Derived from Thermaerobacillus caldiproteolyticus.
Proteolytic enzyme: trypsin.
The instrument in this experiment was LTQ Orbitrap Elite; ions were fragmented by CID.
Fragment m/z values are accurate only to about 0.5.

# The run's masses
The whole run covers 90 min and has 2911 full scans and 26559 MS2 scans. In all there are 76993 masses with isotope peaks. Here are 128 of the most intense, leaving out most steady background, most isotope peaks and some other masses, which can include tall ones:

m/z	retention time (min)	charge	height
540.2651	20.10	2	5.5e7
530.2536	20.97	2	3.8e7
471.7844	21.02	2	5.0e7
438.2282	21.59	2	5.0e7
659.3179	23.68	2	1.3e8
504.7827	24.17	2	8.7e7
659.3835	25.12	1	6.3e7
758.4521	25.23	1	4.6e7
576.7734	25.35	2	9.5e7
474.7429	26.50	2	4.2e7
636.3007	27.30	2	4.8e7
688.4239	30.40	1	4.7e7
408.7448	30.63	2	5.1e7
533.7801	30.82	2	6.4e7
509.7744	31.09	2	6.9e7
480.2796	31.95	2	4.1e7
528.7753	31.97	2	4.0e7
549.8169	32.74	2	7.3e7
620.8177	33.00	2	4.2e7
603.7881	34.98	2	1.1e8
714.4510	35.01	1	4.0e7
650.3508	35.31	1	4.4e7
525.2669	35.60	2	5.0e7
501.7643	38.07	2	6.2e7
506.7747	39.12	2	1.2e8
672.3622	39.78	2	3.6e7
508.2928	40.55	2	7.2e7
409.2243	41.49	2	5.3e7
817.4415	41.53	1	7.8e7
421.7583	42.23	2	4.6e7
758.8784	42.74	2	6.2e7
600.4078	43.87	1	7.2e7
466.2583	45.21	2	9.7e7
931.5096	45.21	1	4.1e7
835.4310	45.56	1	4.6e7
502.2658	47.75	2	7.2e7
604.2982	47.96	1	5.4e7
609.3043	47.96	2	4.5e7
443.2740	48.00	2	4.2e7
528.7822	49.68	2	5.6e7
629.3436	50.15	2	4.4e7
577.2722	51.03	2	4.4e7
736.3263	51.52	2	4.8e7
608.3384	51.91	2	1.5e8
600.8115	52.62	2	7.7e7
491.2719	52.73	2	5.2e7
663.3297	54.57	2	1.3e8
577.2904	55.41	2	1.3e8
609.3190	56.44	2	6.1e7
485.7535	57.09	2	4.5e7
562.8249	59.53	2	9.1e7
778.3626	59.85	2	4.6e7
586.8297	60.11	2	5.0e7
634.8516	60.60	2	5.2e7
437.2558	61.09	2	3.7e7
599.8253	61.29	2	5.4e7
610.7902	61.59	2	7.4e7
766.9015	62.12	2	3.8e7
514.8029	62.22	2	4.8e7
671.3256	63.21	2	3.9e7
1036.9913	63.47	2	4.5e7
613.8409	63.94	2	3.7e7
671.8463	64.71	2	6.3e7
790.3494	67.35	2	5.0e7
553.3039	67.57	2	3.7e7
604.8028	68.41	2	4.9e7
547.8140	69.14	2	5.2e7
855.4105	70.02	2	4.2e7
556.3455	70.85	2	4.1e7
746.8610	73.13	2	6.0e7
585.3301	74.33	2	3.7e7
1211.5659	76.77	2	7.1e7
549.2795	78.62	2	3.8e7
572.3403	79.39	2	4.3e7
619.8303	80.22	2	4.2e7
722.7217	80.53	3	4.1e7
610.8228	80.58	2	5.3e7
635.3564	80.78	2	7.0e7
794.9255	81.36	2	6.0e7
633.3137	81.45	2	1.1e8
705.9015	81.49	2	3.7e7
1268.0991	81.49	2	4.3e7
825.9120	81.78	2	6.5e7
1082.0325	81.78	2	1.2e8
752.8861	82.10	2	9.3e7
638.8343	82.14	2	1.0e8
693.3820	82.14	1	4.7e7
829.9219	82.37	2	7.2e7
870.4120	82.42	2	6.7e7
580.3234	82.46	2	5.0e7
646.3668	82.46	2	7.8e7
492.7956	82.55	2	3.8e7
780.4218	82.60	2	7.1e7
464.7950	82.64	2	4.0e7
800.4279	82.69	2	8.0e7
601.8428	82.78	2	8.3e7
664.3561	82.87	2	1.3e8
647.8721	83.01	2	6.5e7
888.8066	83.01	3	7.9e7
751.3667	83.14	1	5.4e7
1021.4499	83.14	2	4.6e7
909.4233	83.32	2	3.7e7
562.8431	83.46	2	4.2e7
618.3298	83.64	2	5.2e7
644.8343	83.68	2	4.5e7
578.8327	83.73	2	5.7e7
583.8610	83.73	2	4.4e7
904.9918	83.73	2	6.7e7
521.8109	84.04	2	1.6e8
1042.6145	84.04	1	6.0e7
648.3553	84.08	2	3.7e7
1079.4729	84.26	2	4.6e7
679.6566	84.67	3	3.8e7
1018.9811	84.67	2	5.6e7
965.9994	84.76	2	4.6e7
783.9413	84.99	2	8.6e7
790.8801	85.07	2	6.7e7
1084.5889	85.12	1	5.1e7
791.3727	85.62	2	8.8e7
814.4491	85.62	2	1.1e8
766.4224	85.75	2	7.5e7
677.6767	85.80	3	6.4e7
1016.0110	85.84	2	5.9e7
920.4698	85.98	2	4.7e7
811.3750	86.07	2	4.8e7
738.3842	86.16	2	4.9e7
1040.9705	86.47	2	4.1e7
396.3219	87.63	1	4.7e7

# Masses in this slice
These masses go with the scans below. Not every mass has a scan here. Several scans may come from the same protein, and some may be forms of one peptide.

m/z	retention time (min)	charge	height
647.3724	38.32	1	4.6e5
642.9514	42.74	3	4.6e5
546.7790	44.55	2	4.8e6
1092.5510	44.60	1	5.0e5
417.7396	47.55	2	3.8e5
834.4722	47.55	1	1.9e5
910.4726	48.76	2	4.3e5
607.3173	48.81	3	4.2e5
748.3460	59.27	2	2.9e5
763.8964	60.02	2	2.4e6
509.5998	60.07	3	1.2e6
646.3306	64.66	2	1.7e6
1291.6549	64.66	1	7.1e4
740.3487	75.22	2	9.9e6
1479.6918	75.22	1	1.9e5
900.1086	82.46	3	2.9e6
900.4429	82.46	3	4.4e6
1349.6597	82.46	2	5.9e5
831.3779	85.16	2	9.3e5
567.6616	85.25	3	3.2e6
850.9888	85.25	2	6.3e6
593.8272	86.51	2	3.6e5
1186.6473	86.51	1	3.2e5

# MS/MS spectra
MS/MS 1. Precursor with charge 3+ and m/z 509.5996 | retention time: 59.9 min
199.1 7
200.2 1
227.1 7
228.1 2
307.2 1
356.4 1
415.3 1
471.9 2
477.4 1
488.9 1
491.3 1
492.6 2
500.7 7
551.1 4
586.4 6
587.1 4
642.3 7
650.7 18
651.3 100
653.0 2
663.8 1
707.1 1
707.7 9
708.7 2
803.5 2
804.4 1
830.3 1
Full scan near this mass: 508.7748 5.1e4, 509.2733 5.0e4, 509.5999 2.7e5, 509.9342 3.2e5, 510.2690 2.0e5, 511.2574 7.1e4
ID: IIEAFEESHPNIK, 90%
Source protein: Multiple sugar transport system substrate-binding protein (HNR31_001587, A0A7V9Z6D5, Thermaerobacillus caldiproteolyticus)
Interpreted peaks: a2 199.1; b2 227.1; y12+++ 471.9; y9++ 551.1; y10++ 586.4; y11++ 651.3; y12++ 707.7

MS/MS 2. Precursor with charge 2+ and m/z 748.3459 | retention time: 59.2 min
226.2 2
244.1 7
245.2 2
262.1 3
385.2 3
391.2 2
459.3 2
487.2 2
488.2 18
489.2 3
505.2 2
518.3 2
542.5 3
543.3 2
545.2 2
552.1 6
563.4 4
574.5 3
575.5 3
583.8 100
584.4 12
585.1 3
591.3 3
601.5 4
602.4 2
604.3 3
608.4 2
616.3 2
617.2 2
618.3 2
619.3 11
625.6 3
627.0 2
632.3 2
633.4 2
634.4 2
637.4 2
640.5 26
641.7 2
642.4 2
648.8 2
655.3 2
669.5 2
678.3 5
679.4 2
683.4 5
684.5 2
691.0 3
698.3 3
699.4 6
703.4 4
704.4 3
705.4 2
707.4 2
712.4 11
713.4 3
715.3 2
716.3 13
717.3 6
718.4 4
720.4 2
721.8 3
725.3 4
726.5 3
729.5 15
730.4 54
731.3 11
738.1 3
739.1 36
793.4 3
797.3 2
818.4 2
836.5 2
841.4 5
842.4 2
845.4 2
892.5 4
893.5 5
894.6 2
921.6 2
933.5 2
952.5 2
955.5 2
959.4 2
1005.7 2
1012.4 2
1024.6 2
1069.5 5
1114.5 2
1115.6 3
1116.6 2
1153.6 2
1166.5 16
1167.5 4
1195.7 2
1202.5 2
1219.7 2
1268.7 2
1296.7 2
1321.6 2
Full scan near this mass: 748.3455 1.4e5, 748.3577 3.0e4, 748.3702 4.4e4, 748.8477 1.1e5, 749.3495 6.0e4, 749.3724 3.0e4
ID: TDLPGGNYDQLM(ox)R, 99%
Source protein: Glyoxylase-like metal-dependent hydrolase (Beta-lactamase superfamily II) (HNR31_000218, A0A7V9Z3R1, Thermaerobacillus caldiproteolyticus)
Interpreted peaks: y4 563.4; y10++ 583.8; y11++ 640.5; y5 678.3; y5 13C 679.4; prec-H2O++ 739.1; y6 841.4; y6 13C 842.4; y7 955.5; y8 1012.4; y9 1069.5; y10 1166.5; y10 13C 1167.5; b12 1321.6

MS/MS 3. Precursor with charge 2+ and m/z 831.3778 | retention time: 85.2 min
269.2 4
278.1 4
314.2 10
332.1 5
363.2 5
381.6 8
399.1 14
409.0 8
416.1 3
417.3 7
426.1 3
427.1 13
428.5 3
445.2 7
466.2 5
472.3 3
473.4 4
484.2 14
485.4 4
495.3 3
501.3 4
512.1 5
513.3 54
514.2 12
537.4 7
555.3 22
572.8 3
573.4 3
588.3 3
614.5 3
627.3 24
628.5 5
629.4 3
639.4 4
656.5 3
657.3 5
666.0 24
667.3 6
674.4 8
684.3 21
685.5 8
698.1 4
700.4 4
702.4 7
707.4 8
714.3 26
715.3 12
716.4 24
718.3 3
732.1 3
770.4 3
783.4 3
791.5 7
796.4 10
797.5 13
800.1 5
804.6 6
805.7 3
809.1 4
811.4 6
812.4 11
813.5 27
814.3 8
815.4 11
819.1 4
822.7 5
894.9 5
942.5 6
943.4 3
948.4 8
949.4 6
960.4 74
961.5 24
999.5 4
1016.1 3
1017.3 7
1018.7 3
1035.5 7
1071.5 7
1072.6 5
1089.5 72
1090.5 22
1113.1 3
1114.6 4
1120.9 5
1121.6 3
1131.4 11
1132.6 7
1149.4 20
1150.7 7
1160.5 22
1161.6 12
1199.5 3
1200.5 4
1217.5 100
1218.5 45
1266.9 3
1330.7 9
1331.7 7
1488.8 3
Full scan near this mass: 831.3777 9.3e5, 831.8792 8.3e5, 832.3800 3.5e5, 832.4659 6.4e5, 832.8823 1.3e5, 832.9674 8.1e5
ID: ETTIGAEMDSNPFLH, 99%
Source protein: Glyoxylase-like metal-dependent hydrolase (Beta-lactamase superfamily II) (HNR31_000218, A0A7V9Z3R1, Thermaerobacillus caldiproteolyticus)
Interpreted peaks: y2 269.2; b3-H2O 314.2; b3 332.1; y3 416.1; a4 417.3; b4-H2O 427.1; b4 445.2; b5-H2O 484.2; b5-H2O 13C 485.4; y4-H2O 495.3; y4 513.3; y4 13C 514.2; b6-H2O 555.3; y5 627.3; y12++ 666.0; b7-H2O 684.3; b7-H2O 13C 685.5; b7 702.4; y6 714.3; y6 13C 715.3; y13++ 716.4; y7-H2O 811.4; y7-NH3 812.4; b8-H2O 815.4; b9 948.4; y8 960.4; y8 13C 961.5; b10-H2O 1017.3; b10 1035.5; y9-H2O 1071.5; y9-H2O 13C 1072.6; y9 1089.5; y9 13C 1090.5; b11-H2O 1131.4; b11 1149.4; y10 1160.5; y10 13C 1161.6; y11-H2O 1199.5; y11-NH3 1200.5; y11 1217.5; y11 13C 1218.5; y12 1330.7; y12 13C 1331.7

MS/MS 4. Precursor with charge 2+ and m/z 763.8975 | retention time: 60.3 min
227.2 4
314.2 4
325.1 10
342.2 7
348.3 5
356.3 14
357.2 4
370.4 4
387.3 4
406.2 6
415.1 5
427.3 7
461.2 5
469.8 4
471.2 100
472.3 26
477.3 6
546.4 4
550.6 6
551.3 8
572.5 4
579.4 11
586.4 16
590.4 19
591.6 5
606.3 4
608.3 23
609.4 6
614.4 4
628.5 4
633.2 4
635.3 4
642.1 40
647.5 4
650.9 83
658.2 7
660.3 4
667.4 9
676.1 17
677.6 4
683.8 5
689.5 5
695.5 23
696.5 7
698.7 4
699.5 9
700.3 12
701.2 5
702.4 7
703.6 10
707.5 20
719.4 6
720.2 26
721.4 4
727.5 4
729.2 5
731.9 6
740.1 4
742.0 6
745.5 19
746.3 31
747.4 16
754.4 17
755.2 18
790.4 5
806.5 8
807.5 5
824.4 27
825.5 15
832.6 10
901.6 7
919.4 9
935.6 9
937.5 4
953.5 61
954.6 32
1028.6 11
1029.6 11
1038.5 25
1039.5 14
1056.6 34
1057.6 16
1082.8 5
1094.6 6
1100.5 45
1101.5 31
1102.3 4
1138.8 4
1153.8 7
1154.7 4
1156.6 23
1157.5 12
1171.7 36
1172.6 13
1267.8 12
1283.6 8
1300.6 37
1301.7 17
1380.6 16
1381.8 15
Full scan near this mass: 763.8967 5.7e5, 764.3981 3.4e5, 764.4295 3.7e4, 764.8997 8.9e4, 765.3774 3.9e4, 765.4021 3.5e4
The same neutral mass as scan 1, at another charge and at about the same time. Recurring here: scan 1's b2, y10++, y11++ and y12++.
ID: IIEAFEESHPNIK, 99%
Source protein: Multiple sugar transport system substrate-binding protein (HNR31_001587, A0A7V9Z6D5, Thermaerobacillus caldiproteolyticus)
Interpreted peaks: b2 227.2; y6++ 348.3; b3 356.3; b4 427.3; y4 471.2; y4 13C 472.3; y8++ 477.3; a5 546.4; y10++ 586.4; y5 608.3; y5 13C 609.4; y11++ 650.9; y6 695.5; y6 13C 696.5; y12++ 707.5; prec-H2O++ 755.2; y7-H2O 806.5; y7-H2O 13C 807.5; y7 824.4; y7 13C 825.5; b8 919.4; y8 953.5; y8 13C 954.6; b9-H2O 1038.5; b9-H2O 13C 1039.5; b9 1056.6; b9 13C 1057.6; y9 1100.5; y9 13C 1101.5; y10 1171.7; y10 13C 1172.6; y11-NH3 1283.6; y11 1300.6; y11 13C 1301.7; b12 1380.6; b12 13C 1381.8

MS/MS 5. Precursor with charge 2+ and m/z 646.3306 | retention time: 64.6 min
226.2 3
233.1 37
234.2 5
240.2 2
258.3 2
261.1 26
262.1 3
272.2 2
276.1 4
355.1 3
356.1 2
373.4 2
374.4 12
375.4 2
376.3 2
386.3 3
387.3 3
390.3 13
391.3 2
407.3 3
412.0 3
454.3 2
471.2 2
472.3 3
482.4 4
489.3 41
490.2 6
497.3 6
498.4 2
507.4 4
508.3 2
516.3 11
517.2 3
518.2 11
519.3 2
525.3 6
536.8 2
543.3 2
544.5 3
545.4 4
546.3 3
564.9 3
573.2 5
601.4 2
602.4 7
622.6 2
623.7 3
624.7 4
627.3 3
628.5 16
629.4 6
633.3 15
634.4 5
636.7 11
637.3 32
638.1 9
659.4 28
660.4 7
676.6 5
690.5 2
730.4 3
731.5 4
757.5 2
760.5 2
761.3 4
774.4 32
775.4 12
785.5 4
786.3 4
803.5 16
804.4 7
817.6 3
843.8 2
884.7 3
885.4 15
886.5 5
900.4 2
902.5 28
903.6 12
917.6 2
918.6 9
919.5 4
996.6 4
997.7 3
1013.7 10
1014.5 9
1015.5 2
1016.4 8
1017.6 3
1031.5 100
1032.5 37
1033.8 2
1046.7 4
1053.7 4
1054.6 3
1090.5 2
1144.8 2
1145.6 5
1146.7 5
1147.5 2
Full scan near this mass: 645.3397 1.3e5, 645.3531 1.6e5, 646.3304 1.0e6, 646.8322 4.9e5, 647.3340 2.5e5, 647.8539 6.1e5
ID: FIEQDGIDLNK, 99%
Source protein: Multiple sugar transport system substrate-binding protein (HNR31_001587, A0A7V9Z6D5, Thermaerobacillus caldiproteolyticus)
Interpreted peaks: a2 233.1; y2 or b2 261.1; y3 374.4; y3 13C 375.4; b3 390.3; b3 13C 391.3; y4 489.3; y9++ 516.3; b4 518.2; b4 13C 519.3; y5 602.4; b5 633.3; b5 13C 634.4; prec-H2O++ 637.3; y6 659.4; y6 13C 660.4; y7 774.4; y7 13C 775.4; b7-H2O 785.5; b7-NH3 786.3; b7 803.5; b7 13C 804.4; y8-NH3 885.4; y8-NH3 13C 886.5; b8-H2O 900.4; y8 902.5; y8 13C 903.6; b8 918.6; b8 13C 919.5; y9 1031.5; y9 13C 1032.5; b10 1145.6

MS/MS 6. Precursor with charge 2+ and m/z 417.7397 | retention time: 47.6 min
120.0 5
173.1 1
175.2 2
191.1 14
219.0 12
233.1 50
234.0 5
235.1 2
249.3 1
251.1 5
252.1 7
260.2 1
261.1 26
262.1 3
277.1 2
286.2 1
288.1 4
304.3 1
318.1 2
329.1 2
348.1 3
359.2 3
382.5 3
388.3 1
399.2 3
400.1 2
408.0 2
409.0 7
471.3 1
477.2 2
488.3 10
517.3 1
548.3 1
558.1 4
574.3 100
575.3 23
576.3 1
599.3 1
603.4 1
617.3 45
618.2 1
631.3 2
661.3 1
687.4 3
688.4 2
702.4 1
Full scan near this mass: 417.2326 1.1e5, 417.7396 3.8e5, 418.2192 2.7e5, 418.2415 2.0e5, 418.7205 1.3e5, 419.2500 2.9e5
ID: FIGEQIK, 99%
Source protein: Glyoxylase-like metal-dependent hydrolase (Beta-lactamase superfamily II) (HNR31_000218, A0A7V9Z3R1, Thermaerobacillus caldiproteolyticus)
Interpreted peaks: a2 233.1; b2 261.1; prec-H2O++ 409.0; y5 574.3; y6 687.4

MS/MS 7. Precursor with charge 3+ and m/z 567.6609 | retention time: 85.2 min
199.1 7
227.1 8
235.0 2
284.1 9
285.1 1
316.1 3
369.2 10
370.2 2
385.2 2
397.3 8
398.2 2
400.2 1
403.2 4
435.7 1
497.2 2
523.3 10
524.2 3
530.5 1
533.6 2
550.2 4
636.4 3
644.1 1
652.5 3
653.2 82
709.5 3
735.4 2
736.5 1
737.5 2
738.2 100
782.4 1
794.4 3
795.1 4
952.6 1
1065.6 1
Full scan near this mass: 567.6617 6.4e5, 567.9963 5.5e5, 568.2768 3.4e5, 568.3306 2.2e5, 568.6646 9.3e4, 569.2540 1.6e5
ID: LLGLPEETIVLPGHGR, 99%
Source protein: Glyoxylase-like metal-dependent hydrolase (Beta-lactamase superfamily II) (HNR31_000218, A0A7V9Z3R1, Thermaerobacillus caldiproteolyticus)
Interpreted peaks: b2 227.1; b3 284.1; y3 369.2; y3 13C 370.2; b4 397.3; b4 13C 398.2; y11+++ 403.2; y5 523.3; y5 13C 524.2; y6 636.4; y12++ 653.2; y13++ 709.5; y14++ 738.2; y15++ 794.4; b10 1065.6

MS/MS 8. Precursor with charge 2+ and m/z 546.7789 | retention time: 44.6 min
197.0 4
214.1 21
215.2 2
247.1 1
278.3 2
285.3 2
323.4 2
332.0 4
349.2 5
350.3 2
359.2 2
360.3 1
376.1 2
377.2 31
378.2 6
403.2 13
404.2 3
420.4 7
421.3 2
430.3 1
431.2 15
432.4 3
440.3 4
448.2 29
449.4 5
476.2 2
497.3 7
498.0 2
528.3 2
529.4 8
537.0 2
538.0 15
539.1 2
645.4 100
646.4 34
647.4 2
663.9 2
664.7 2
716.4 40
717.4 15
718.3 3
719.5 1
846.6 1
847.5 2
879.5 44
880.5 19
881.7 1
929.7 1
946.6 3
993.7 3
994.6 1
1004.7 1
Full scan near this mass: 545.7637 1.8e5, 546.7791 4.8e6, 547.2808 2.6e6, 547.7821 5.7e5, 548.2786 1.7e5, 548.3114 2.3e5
ID: VNYAPQC(cam)LK, 99%
Source protein: Glyoxylase-like metal-dependent hydrolase (Beta-lactamase superfamily II) (HNR31_000218, A0A7V9Z3R1, Thermaerobacillus caldiproteolyticus)
Interpreted peaks: b2-NH3 197.0; b2 214.1; a3 349.2; b3 377.2; b3 13C 378.2; y3-NH3 403.2; y3-NH3 13C 404.2; b4-NH3 431.2; b4-NH3 13C 432.4; y7++ 440.3; b4 448.2; b4 13C 449.4; y8++ 497.3; prec-H2O++ 538.0; y5 645.4; y5 13C 646.4; y6 716.4; y6 13C 717.4; y7 879.5; y7 13C 880.5; b8 946.6

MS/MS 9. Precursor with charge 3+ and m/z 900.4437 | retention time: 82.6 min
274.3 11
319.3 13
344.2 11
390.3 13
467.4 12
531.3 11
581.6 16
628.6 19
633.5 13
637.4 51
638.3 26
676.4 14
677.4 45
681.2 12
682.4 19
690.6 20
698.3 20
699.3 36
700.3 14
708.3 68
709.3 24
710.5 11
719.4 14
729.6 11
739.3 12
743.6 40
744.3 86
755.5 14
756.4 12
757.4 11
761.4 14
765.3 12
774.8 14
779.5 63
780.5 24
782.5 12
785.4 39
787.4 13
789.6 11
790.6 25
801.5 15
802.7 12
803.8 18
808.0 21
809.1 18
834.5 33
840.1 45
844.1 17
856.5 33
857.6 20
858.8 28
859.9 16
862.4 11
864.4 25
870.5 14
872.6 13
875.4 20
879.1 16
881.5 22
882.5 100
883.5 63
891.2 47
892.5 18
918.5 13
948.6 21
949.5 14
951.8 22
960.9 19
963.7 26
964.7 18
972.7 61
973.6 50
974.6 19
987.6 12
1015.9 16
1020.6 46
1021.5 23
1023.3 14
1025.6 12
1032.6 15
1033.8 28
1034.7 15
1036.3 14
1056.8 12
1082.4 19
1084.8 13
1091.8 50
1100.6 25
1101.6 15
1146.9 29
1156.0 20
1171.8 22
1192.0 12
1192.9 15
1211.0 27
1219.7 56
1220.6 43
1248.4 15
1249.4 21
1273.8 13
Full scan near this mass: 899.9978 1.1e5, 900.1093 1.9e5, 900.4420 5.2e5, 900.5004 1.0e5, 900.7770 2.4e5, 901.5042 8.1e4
ID: FIEQDGIDLNKYNQGALAAGNFDGK selected as M+1, 99%
Source protein: Multiple sugar transport system substrate-binding protein (HNR31_001587, A0A7V9Z6D5, Thermaerobacillus caldiproteolyticus)
Interpreted peaks: y3 or y6++ 319.3; b3 or y8++ 390.3; y6 637.4; y6 13C 638.3; y7 708.3; y7 13C 709.3; y8-H2O 761.4; y8 779.5; y8 13C 780.5; y16++ 834.5; b14++ 840.1; y17++ 891.2; y9 892.5; b8 918.5; y18++ 948.6; y11 1020.6; y11 13C 1021.5; y20++ 1033.8; y23++ 1219.7; b23++ 1248.4

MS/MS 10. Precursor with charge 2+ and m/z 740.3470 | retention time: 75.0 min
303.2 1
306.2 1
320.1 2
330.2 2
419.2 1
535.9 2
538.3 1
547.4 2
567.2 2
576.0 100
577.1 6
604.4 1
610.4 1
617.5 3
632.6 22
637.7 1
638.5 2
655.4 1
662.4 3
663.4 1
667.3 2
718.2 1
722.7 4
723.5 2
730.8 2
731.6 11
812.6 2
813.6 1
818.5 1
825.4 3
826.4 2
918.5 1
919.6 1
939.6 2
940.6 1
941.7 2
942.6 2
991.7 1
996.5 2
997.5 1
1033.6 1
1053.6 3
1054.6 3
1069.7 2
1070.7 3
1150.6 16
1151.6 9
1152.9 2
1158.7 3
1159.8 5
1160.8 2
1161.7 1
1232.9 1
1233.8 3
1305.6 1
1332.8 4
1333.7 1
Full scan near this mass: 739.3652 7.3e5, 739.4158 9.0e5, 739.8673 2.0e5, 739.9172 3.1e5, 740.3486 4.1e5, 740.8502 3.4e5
Against scan 2, the neutral mass is about 16.00 Da lighter. Moved by the same mass: that scan's y4 to 547.4, y5 to 662.4, y6 to 825.4, y9 to 1053.6, y10 to 1150.6.
ID: TDLPGGNYDQLMR, 99%
Source protein: Glyoxylase-like metal-dependent hydrolase (Beta-lactamase superfamily II) (HNR31_000218, A0A7V9Z3R1, Thermaerobacillus caldiproteolyticus)
Interpreted peaks: b3 330.2; y4 547.4; y10++ 576.0; y11++ 632.6; y5 662.4; y5 13C 663.4; prec-H2O++ 731.6; y6 825.4; y9 1053.6; y9 13C 1054.6; y10 1150.6; y10 13C 1151.6

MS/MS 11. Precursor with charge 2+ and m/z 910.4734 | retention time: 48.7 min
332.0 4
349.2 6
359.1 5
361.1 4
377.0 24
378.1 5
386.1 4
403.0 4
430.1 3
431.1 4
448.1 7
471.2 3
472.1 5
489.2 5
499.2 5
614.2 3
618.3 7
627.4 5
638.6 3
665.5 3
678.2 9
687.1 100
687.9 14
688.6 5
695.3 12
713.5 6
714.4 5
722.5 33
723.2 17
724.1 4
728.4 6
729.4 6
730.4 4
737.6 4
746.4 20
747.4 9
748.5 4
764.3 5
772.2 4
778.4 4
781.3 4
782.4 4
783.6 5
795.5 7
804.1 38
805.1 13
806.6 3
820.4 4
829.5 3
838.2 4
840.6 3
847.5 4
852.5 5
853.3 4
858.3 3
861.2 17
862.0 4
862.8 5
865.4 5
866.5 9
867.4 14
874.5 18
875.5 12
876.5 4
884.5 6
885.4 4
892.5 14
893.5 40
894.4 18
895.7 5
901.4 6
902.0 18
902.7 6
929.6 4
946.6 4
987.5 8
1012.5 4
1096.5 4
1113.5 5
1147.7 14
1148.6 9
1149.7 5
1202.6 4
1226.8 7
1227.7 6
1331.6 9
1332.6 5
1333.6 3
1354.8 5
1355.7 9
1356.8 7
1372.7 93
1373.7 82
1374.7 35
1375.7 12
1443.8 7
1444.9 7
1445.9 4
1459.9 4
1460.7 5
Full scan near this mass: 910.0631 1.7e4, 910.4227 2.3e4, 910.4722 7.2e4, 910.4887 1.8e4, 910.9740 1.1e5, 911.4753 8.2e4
Compared with scan 8, the neutral mass is about 727.39 Da heavier. The peaks in common include scan 8's b3 and b8. Moved by the same mass, divided by the ion's charge: scan 8's y5 to 1372.7 (y11 here), y6 to 1443.8 (y12 here), y7++ to 804.1 (y13++ here), y8++ to 861.2 (y14++ here).
ID: VNYAPQC(cam)LKQEQTLK, 99%
Source protein: Glyoxylase-like metal-dependent hydrolase (Beta-lactamase superfamily II) (HNR31_000218, A0A7V9Z3R1, Thermaerobacillus caldiproteolyticus)
Interpreted peaks: a3 349.2; b3-H2O 359.1; b3 377.0; b3 13C 378.1; y4 489.2; y5 618.3; y11++ 687.1; y12++ 722.5; y6-H2O 728.4; y6-NH3 729.4; y6 746.4; y6 13C 747.4; y13++ 804.1; y14++ 861.2; y7 874.5; y7 13C 875.5; b8 946.6; y8 987.5; y9 1147.7; y9 13C 1148.6; b10 1202.6; b11 1331.6; b11 13C 1332.6; y11-H2O 1354.8; y11-NH3 1355.7; y11-NH3 13C 1356.8; y11 1372.7; y11 13C 1373.7; y12 1443.8; y12 13C 1444.9

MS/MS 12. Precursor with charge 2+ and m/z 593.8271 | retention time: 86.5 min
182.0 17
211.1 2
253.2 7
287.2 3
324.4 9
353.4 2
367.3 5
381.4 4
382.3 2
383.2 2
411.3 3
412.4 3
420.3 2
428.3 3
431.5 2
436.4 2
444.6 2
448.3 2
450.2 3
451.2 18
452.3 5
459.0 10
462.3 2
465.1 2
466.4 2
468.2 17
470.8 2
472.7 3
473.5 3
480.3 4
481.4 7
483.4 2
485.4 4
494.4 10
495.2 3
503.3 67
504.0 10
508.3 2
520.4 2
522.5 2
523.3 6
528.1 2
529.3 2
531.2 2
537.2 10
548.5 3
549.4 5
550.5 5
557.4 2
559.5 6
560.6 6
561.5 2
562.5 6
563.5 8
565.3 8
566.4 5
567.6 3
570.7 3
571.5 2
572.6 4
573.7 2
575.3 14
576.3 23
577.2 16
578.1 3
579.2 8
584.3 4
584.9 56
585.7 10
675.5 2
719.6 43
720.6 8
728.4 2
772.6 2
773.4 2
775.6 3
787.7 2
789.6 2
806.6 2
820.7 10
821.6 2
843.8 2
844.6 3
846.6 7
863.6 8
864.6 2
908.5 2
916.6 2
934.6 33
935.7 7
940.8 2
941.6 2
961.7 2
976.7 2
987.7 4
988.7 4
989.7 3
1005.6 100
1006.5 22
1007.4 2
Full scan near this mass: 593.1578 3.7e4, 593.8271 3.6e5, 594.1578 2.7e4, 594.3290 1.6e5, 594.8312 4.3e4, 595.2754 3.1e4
ID: IPLGPLQTNAY, 99%
Source protein: Glyoxylase-like metal-dependent hydrolase (Beta-lactamase superfamily II) (HNR31_000218, A0A7V9Z3R1, Thermaerobacillus caldiproteolyticus)
Interpreted peaks: y1 182.0; b2 211.1; y2 253.2; b3 324.4; a4 353.4; y3 367.3; b4 381.4; y4-NH3 451.2; y4-NH3 13C 452.3; y4 468.2; prec-H2O++ 584.9; b7 719.6; b7 13C 720.6; b8 820.7; b8 13C 821.6; y8 863.6; y8 13C 864.6; b9-H2O 916.6; b9 934.6; b9 13C 935.7; b10-H2O 987.7; b10 1005.6; b10 13C 1006.5

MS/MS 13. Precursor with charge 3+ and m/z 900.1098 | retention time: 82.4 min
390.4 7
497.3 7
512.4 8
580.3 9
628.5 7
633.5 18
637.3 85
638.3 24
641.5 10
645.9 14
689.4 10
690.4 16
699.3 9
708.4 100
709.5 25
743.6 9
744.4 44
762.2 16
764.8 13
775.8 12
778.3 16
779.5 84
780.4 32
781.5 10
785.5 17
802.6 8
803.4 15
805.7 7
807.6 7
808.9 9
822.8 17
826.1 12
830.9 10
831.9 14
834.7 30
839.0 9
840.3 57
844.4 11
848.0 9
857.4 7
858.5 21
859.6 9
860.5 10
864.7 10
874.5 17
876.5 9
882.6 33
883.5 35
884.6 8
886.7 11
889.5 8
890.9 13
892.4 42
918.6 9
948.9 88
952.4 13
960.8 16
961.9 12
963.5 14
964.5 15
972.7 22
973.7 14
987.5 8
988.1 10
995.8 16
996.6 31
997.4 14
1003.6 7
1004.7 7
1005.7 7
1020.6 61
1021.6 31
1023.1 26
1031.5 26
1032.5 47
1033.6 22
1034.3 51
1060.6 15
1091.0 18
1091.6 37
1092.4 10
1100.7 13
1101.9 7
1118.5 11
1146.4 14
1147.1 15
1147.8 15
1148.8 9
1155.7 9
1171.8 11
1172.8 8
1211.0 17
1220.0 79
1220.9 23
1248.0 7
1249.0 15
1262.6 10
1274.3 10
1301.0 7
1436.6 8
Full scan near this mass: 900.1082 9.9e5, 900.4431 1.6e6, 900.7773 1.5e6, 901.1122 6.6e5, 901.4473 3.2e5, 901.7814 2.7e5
ID: FIEQDGIDLNKYNQGALAAGNFDGK, 99%
Source protein: Multiple sugar transport system substrate-binding protein (HNR31_001587, A0A7V9Z6D5, Thermaerobacillus caldiproteolyticus)
Interpreted peaks: y5 580.3; y6 637.3; y6 13C 638.3; b6 690.4; y7 708.4; y7 13C 709.5; b13++ 775.8; y8 779.5; y8 13C 780.4; b7 803.4; y16++ 834.7; b14++ 840.3; y9-H2O 874.5; y9 892.4; y18++ 948.9; b17++ 960.8; y10 963.5; y11 1020.6; y11 13C 1021.6; b9 or b19++ 1031.5; y21++ 1091.0; y23++ 1220.0; b23++ 1248.0; y13 1262.6

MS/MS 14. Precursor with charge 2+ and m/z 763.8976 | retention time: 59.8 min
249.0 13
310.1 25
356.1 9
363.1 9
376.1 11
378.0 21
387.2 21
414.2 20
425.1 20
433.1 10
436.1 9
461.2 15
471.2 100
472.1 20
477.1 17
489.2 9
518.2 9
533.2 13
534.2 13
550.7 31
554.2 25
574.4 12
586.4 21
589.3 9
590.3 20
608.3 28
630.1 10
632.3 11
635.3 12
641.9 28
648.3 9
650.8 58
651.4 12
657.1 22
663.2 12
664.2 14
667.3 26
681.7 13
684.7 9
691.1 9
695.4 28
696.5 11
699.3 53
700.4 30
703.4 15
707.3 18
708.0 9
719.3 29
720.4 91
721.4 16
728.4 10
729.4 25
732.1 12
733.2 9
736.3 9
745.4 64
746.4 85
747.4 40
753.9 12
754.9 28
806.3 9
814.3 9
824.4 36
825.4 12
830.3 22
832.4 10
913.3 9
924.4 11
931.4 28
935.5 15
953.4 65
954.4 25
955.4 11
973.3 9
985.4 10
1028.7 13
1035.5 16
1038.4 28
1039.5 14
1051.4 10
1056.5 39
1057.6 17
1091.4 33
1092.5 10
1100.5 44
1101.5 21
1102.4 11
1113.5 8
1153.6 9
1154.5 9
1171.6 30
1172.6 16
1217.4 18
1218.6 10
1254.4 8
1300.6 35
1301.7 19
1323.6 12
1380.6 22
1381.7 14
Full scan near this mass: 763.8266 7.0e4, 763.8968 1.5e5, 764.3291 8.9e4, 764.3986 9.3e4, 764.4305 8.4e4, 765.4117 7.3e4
Same precursor as scan 4. The peaks in common include that scan's y7, y8, y9, y10, y10++, y11, y11++ and y12++.
ID: IIEAFEESHPNIK, 99%
Source protein: Multiple sugar transport system substrate-binding protein (HNR31_001587, A0A7V9Z6D5, Thermaerobacillus caldiproteolyticus)
Interpreted peaks: b3 356.1; y4 471.2; y4 13C 472.1; y9++ 550.7; b5 574.4; y10++ 586.4; y5-H2O 590.3; y5 608.3; y11++ 650.8; y6 695.4; y6 13C 696.5; b6 703.4; y12++ 707.3; prec-H2O++ 754.9; y7 824.4; y7 13C 825.4; b7 832.4; y8 953.4; y8 13C 954.4; b9-H2O 1038.4; b9-H2O 13C 1039.5; b9 1056.5; b9 13C 1057.6; y9 1100.5; y9 13C 1101.5; b10 1153.6; y10-NH3 1154.5; y10 1171.6; y10 13C 1172.6; y11 1300.6; y11 13C 1301.7; b12 1380.6; b12 13C 1381.7

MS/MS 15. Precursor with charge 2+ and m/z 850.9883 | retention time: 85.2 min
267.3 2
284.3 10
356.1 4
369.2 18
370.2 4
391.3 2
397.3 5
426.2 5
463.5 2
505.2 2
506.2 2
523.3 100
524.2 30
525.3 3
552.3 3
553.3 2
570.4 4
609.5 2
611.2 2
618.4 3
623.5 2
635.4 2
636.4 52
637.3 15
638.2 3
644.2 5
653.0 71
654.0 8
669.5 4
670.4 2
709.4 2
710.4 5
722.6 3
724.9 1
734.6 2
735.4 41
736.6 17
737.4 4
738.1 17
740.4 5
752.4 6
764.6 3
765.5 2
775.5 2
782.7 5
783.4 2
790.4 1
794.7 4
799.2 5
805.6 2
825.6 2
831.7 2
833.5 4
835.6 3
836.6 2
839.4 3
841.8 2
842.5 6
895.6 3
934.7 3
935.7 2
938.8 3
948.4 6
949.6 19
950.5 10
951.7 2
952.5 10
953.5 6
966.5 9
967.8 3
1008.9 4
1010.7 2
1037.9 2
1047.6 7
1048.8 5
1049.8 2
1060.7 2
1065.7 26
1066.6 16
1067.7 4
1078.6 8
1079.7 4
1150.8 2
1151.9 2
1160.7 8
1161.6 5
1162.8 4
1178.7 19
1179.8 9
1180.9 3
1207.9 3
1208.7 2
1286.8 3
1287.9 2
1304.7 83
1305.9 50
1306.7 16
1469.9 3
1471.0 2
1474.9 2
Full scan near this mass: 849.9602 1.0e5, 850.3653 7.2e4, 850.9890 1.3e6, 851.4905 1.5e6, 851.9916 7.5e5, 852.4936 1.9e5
The same neutral mass as scan 7, in a different charge state and at about the same time. Recurring here: scan 7's b4, b10, y3, y5, y6, y12++, y13++ and y14++.
ID: LLGLPEETIVLPGHGR, 99%
Source protein: Glyoxylase-like metal-dependent hydrolase (Beta-lactamase superfamily II) (HNR31_000218, A0A7V9Z3R1, Thermaerobacillus caldiproteolyticus)
Interpreted peaks: b3 284.3; y3 369.2; y3 13C 370.2; b4 397.3; y4 426.2; y5-H2O 505.2; y5-NH3 506.2; y5 523.3; y5 13C 524.2; y6-H2O 618.4; y6 636.4; y6 13C 637.3; y12++ 653.0; y13++ 709.4; y7 735.4; y7 13C 736.6; y14++ 738.1; b7 752.4; b8-H2O 835.6; y9 949.6; y9 13C 950.5; b9 966.5; b10-H2O 1047.6; b10-H2O 13C 1048.8; b10 1065.7; b10 13C 1066.6; y10 1078.6; y10 13C 1079.7; b11-H2O 1160.7; b11-H2O 13C 1161.6; b11 1178.7; b11 13C 1179.8; y12 1304.7; y12 13C 1305.9; b14 1469.9; b14 13C 1471.0

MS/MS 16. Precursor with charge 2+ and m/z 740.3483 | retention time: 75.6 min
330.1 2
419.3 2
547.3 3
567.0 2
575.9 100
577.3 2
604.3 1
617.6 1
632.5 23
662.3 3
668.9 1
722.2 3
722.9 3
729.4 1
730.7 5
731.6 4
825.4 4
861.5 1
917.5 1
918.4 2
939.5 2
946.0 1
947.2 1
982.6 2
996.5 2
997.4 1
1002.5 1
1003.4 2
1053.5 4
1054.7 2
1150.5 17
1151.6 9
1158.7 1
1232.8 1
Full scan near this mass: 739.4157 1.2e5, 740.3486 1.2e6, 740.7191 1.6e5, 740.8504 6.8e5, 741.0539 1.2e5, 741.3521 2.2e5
Same precursor as scan 10. Recurring here: that scan's b3, y4, y5, y6, y9, y10, y10++ and y11++.
ID: TDLPGGNYDQLMR, 99%
Source protein: Glyoxylase-like metal-dependent hydrolase (Beta-lactamase superfamily II) (HNR31_000218, A0A7V9Z3R1, Thermaerobacillus caldiproteolyticus)
Interpreted peaks: b3 330.1; y3 419.3; y4 547.3; y10-H2O++ 567.0; y10++ 575.9; y11++ 632.5; y5 662.3; y6 825.4; y7 939.5; y8 996.5; y8 13C 997.4; y9 1053.5; y10 1150.5; y10 13C 1151.6

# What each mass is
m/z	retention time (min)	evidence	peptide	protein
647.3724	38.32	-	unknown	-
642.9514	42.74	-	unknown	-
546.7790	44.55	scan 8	VNYAPQC(cam)LK	Glyoxylase-like metal-dependent hydrolase (Beta-lactamase superfamily II) (A0A7V9Z3R1)
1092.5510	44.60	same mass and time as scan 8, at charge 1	VNYAPQC(cam)LK	Glyoxylase-like metal-dependent hydrolase (Beta-lactamase superfamily II) (A0A7V9Z3R1)
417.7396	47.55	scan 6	FIGEQIK	Glyoxylase-like metal-dependent hydrolase (Beta-lactamase superfamily II) (A0A7V9Z3R1)
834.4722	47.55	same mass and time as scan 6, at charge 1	FIGEQIK	Glyoxylase-like metal-dependent hydrolase (Beta-lactamase superfamily II) (A0A7V9Z3R1)
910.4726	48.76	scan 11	VNYAPQC(cam)LKQEQTLK	Glyoxylase-like metal-dependent hydrolase (Beta-lactamase superfamily II) (A0A7V9Z3R1)
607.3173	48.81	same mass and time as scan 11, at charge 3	VNYAPQC(cam)LKQEQTLK	Glyoxylase-like metal-dependent hydrolase (Beta-lactamase superfamily II) (A0A7V9Z3R1)
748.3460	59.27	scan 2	TDLPGGNYDQLM(ox)R	Glyoxylase-like metal-dependent hydrolase (Beta-lactamase superfamily II) (A0A7V9Z3R1)
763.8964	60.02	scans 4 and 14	IIEAFEESHPNIK	Multiple sugar transport system substrate-binding protein (A0A7V9Z6D5)
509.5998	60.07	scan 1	IIEAFEESHPNIK	Multiple sugar transport system substrate-binding protein (A0A7V9Z6D5)
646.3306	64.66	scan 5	FIEQDGIDLNK	Multiple sugar transport system substrate-binding protein (A0A7V9Z6D5)
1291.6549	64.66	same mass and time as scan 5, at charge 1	FIEQDGIDLNK	Multiple sugar transport system substrate-binding protein (A0A7V9Z6D5)
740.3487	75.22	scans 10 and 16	TDLPGGNYDQLMR	Glyoxylase-like metal-dependent hydrolase (Beta-lactamase superfamily II) (A0A7V9Z3R1)
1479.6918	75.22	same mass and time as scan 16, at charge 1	TDLPGGNYDQLMR	Glyoxylase-like metal-dependent hydrolase (Beta-lactamase superfamily II) (A0A7V9Z3R1)
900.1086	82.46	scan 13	FIEQDGIDLNKYNQGALAAGNFDGK	Multiple sugar transport system substrate-binding protein (A0A7V9Z6D5)
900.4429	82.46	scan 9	FIEQDGIDLNKYNQGALAAGNFDGK selected as M+1	Multiple sugar transport system substrate-binding protein (A0A7V9Z6D5)
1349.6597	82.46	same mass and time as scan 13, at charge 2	FIEQDGIDLNKYNQGALAAGNFDGK	Multiple sugar transport system substrate-binding protein (A0A7V9Z6D5)
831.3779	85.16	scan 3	ETTIGAEMDSNPFLH	Glyoxylase-like metal-dependent hydrolase (Beta-lactamase superfamily II) (A0A7V9Z3R1)
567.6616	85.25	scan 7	LLGLPEETIVLPGHGR	Glyoxylase-like metal-dependent hydrolase (Beta-lactamase superfamily II) (A0A7V9Z3R1)
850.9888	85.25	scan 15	LLGLPEETIVLPGHGR	Glyoxylase-like metal-dependent hydrolase (Beta-lactamase superfamily II) (A0A7V9Z3R1)
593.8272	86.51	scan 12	IPLGPLQTNAY	Glyoxylase-like metal-dependent hydrolase (Beta-lactamase superfamily II) (A0A7V9Z3R1)
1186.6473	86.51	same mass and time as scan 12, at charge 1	IPLGPLQTNAY	Glyoxylase-like metal-dependent hydrolase (Beta-lactamase superfamily II) (A0A7V9Z3R1)

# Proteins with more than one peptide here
- Scans 1, 4, 5, 9, 13 and 14: 3 peptides of Multiple sugar transport system substrate-binding protein (HNR31_001587, A0A7V9Z6D5, Thermaerobacillus caldiproteolyticus). These scans cover residues 63-75 and 128-152 of its 436 residues.
- Scans 2, 3, 6, 7, 8, 10, 11, 12, 15 and 16: 7 peptides of Glyoxylase-like metal-dependent hydrolase (Beta-lactamase superfamily II) (HNR31_000218, A0A7V9Z3R1, Thermaerobacillus caldiproteolyticus). These scans cover residues 6-16, 96-117, 160-172 and 178-208 of its 210 residues.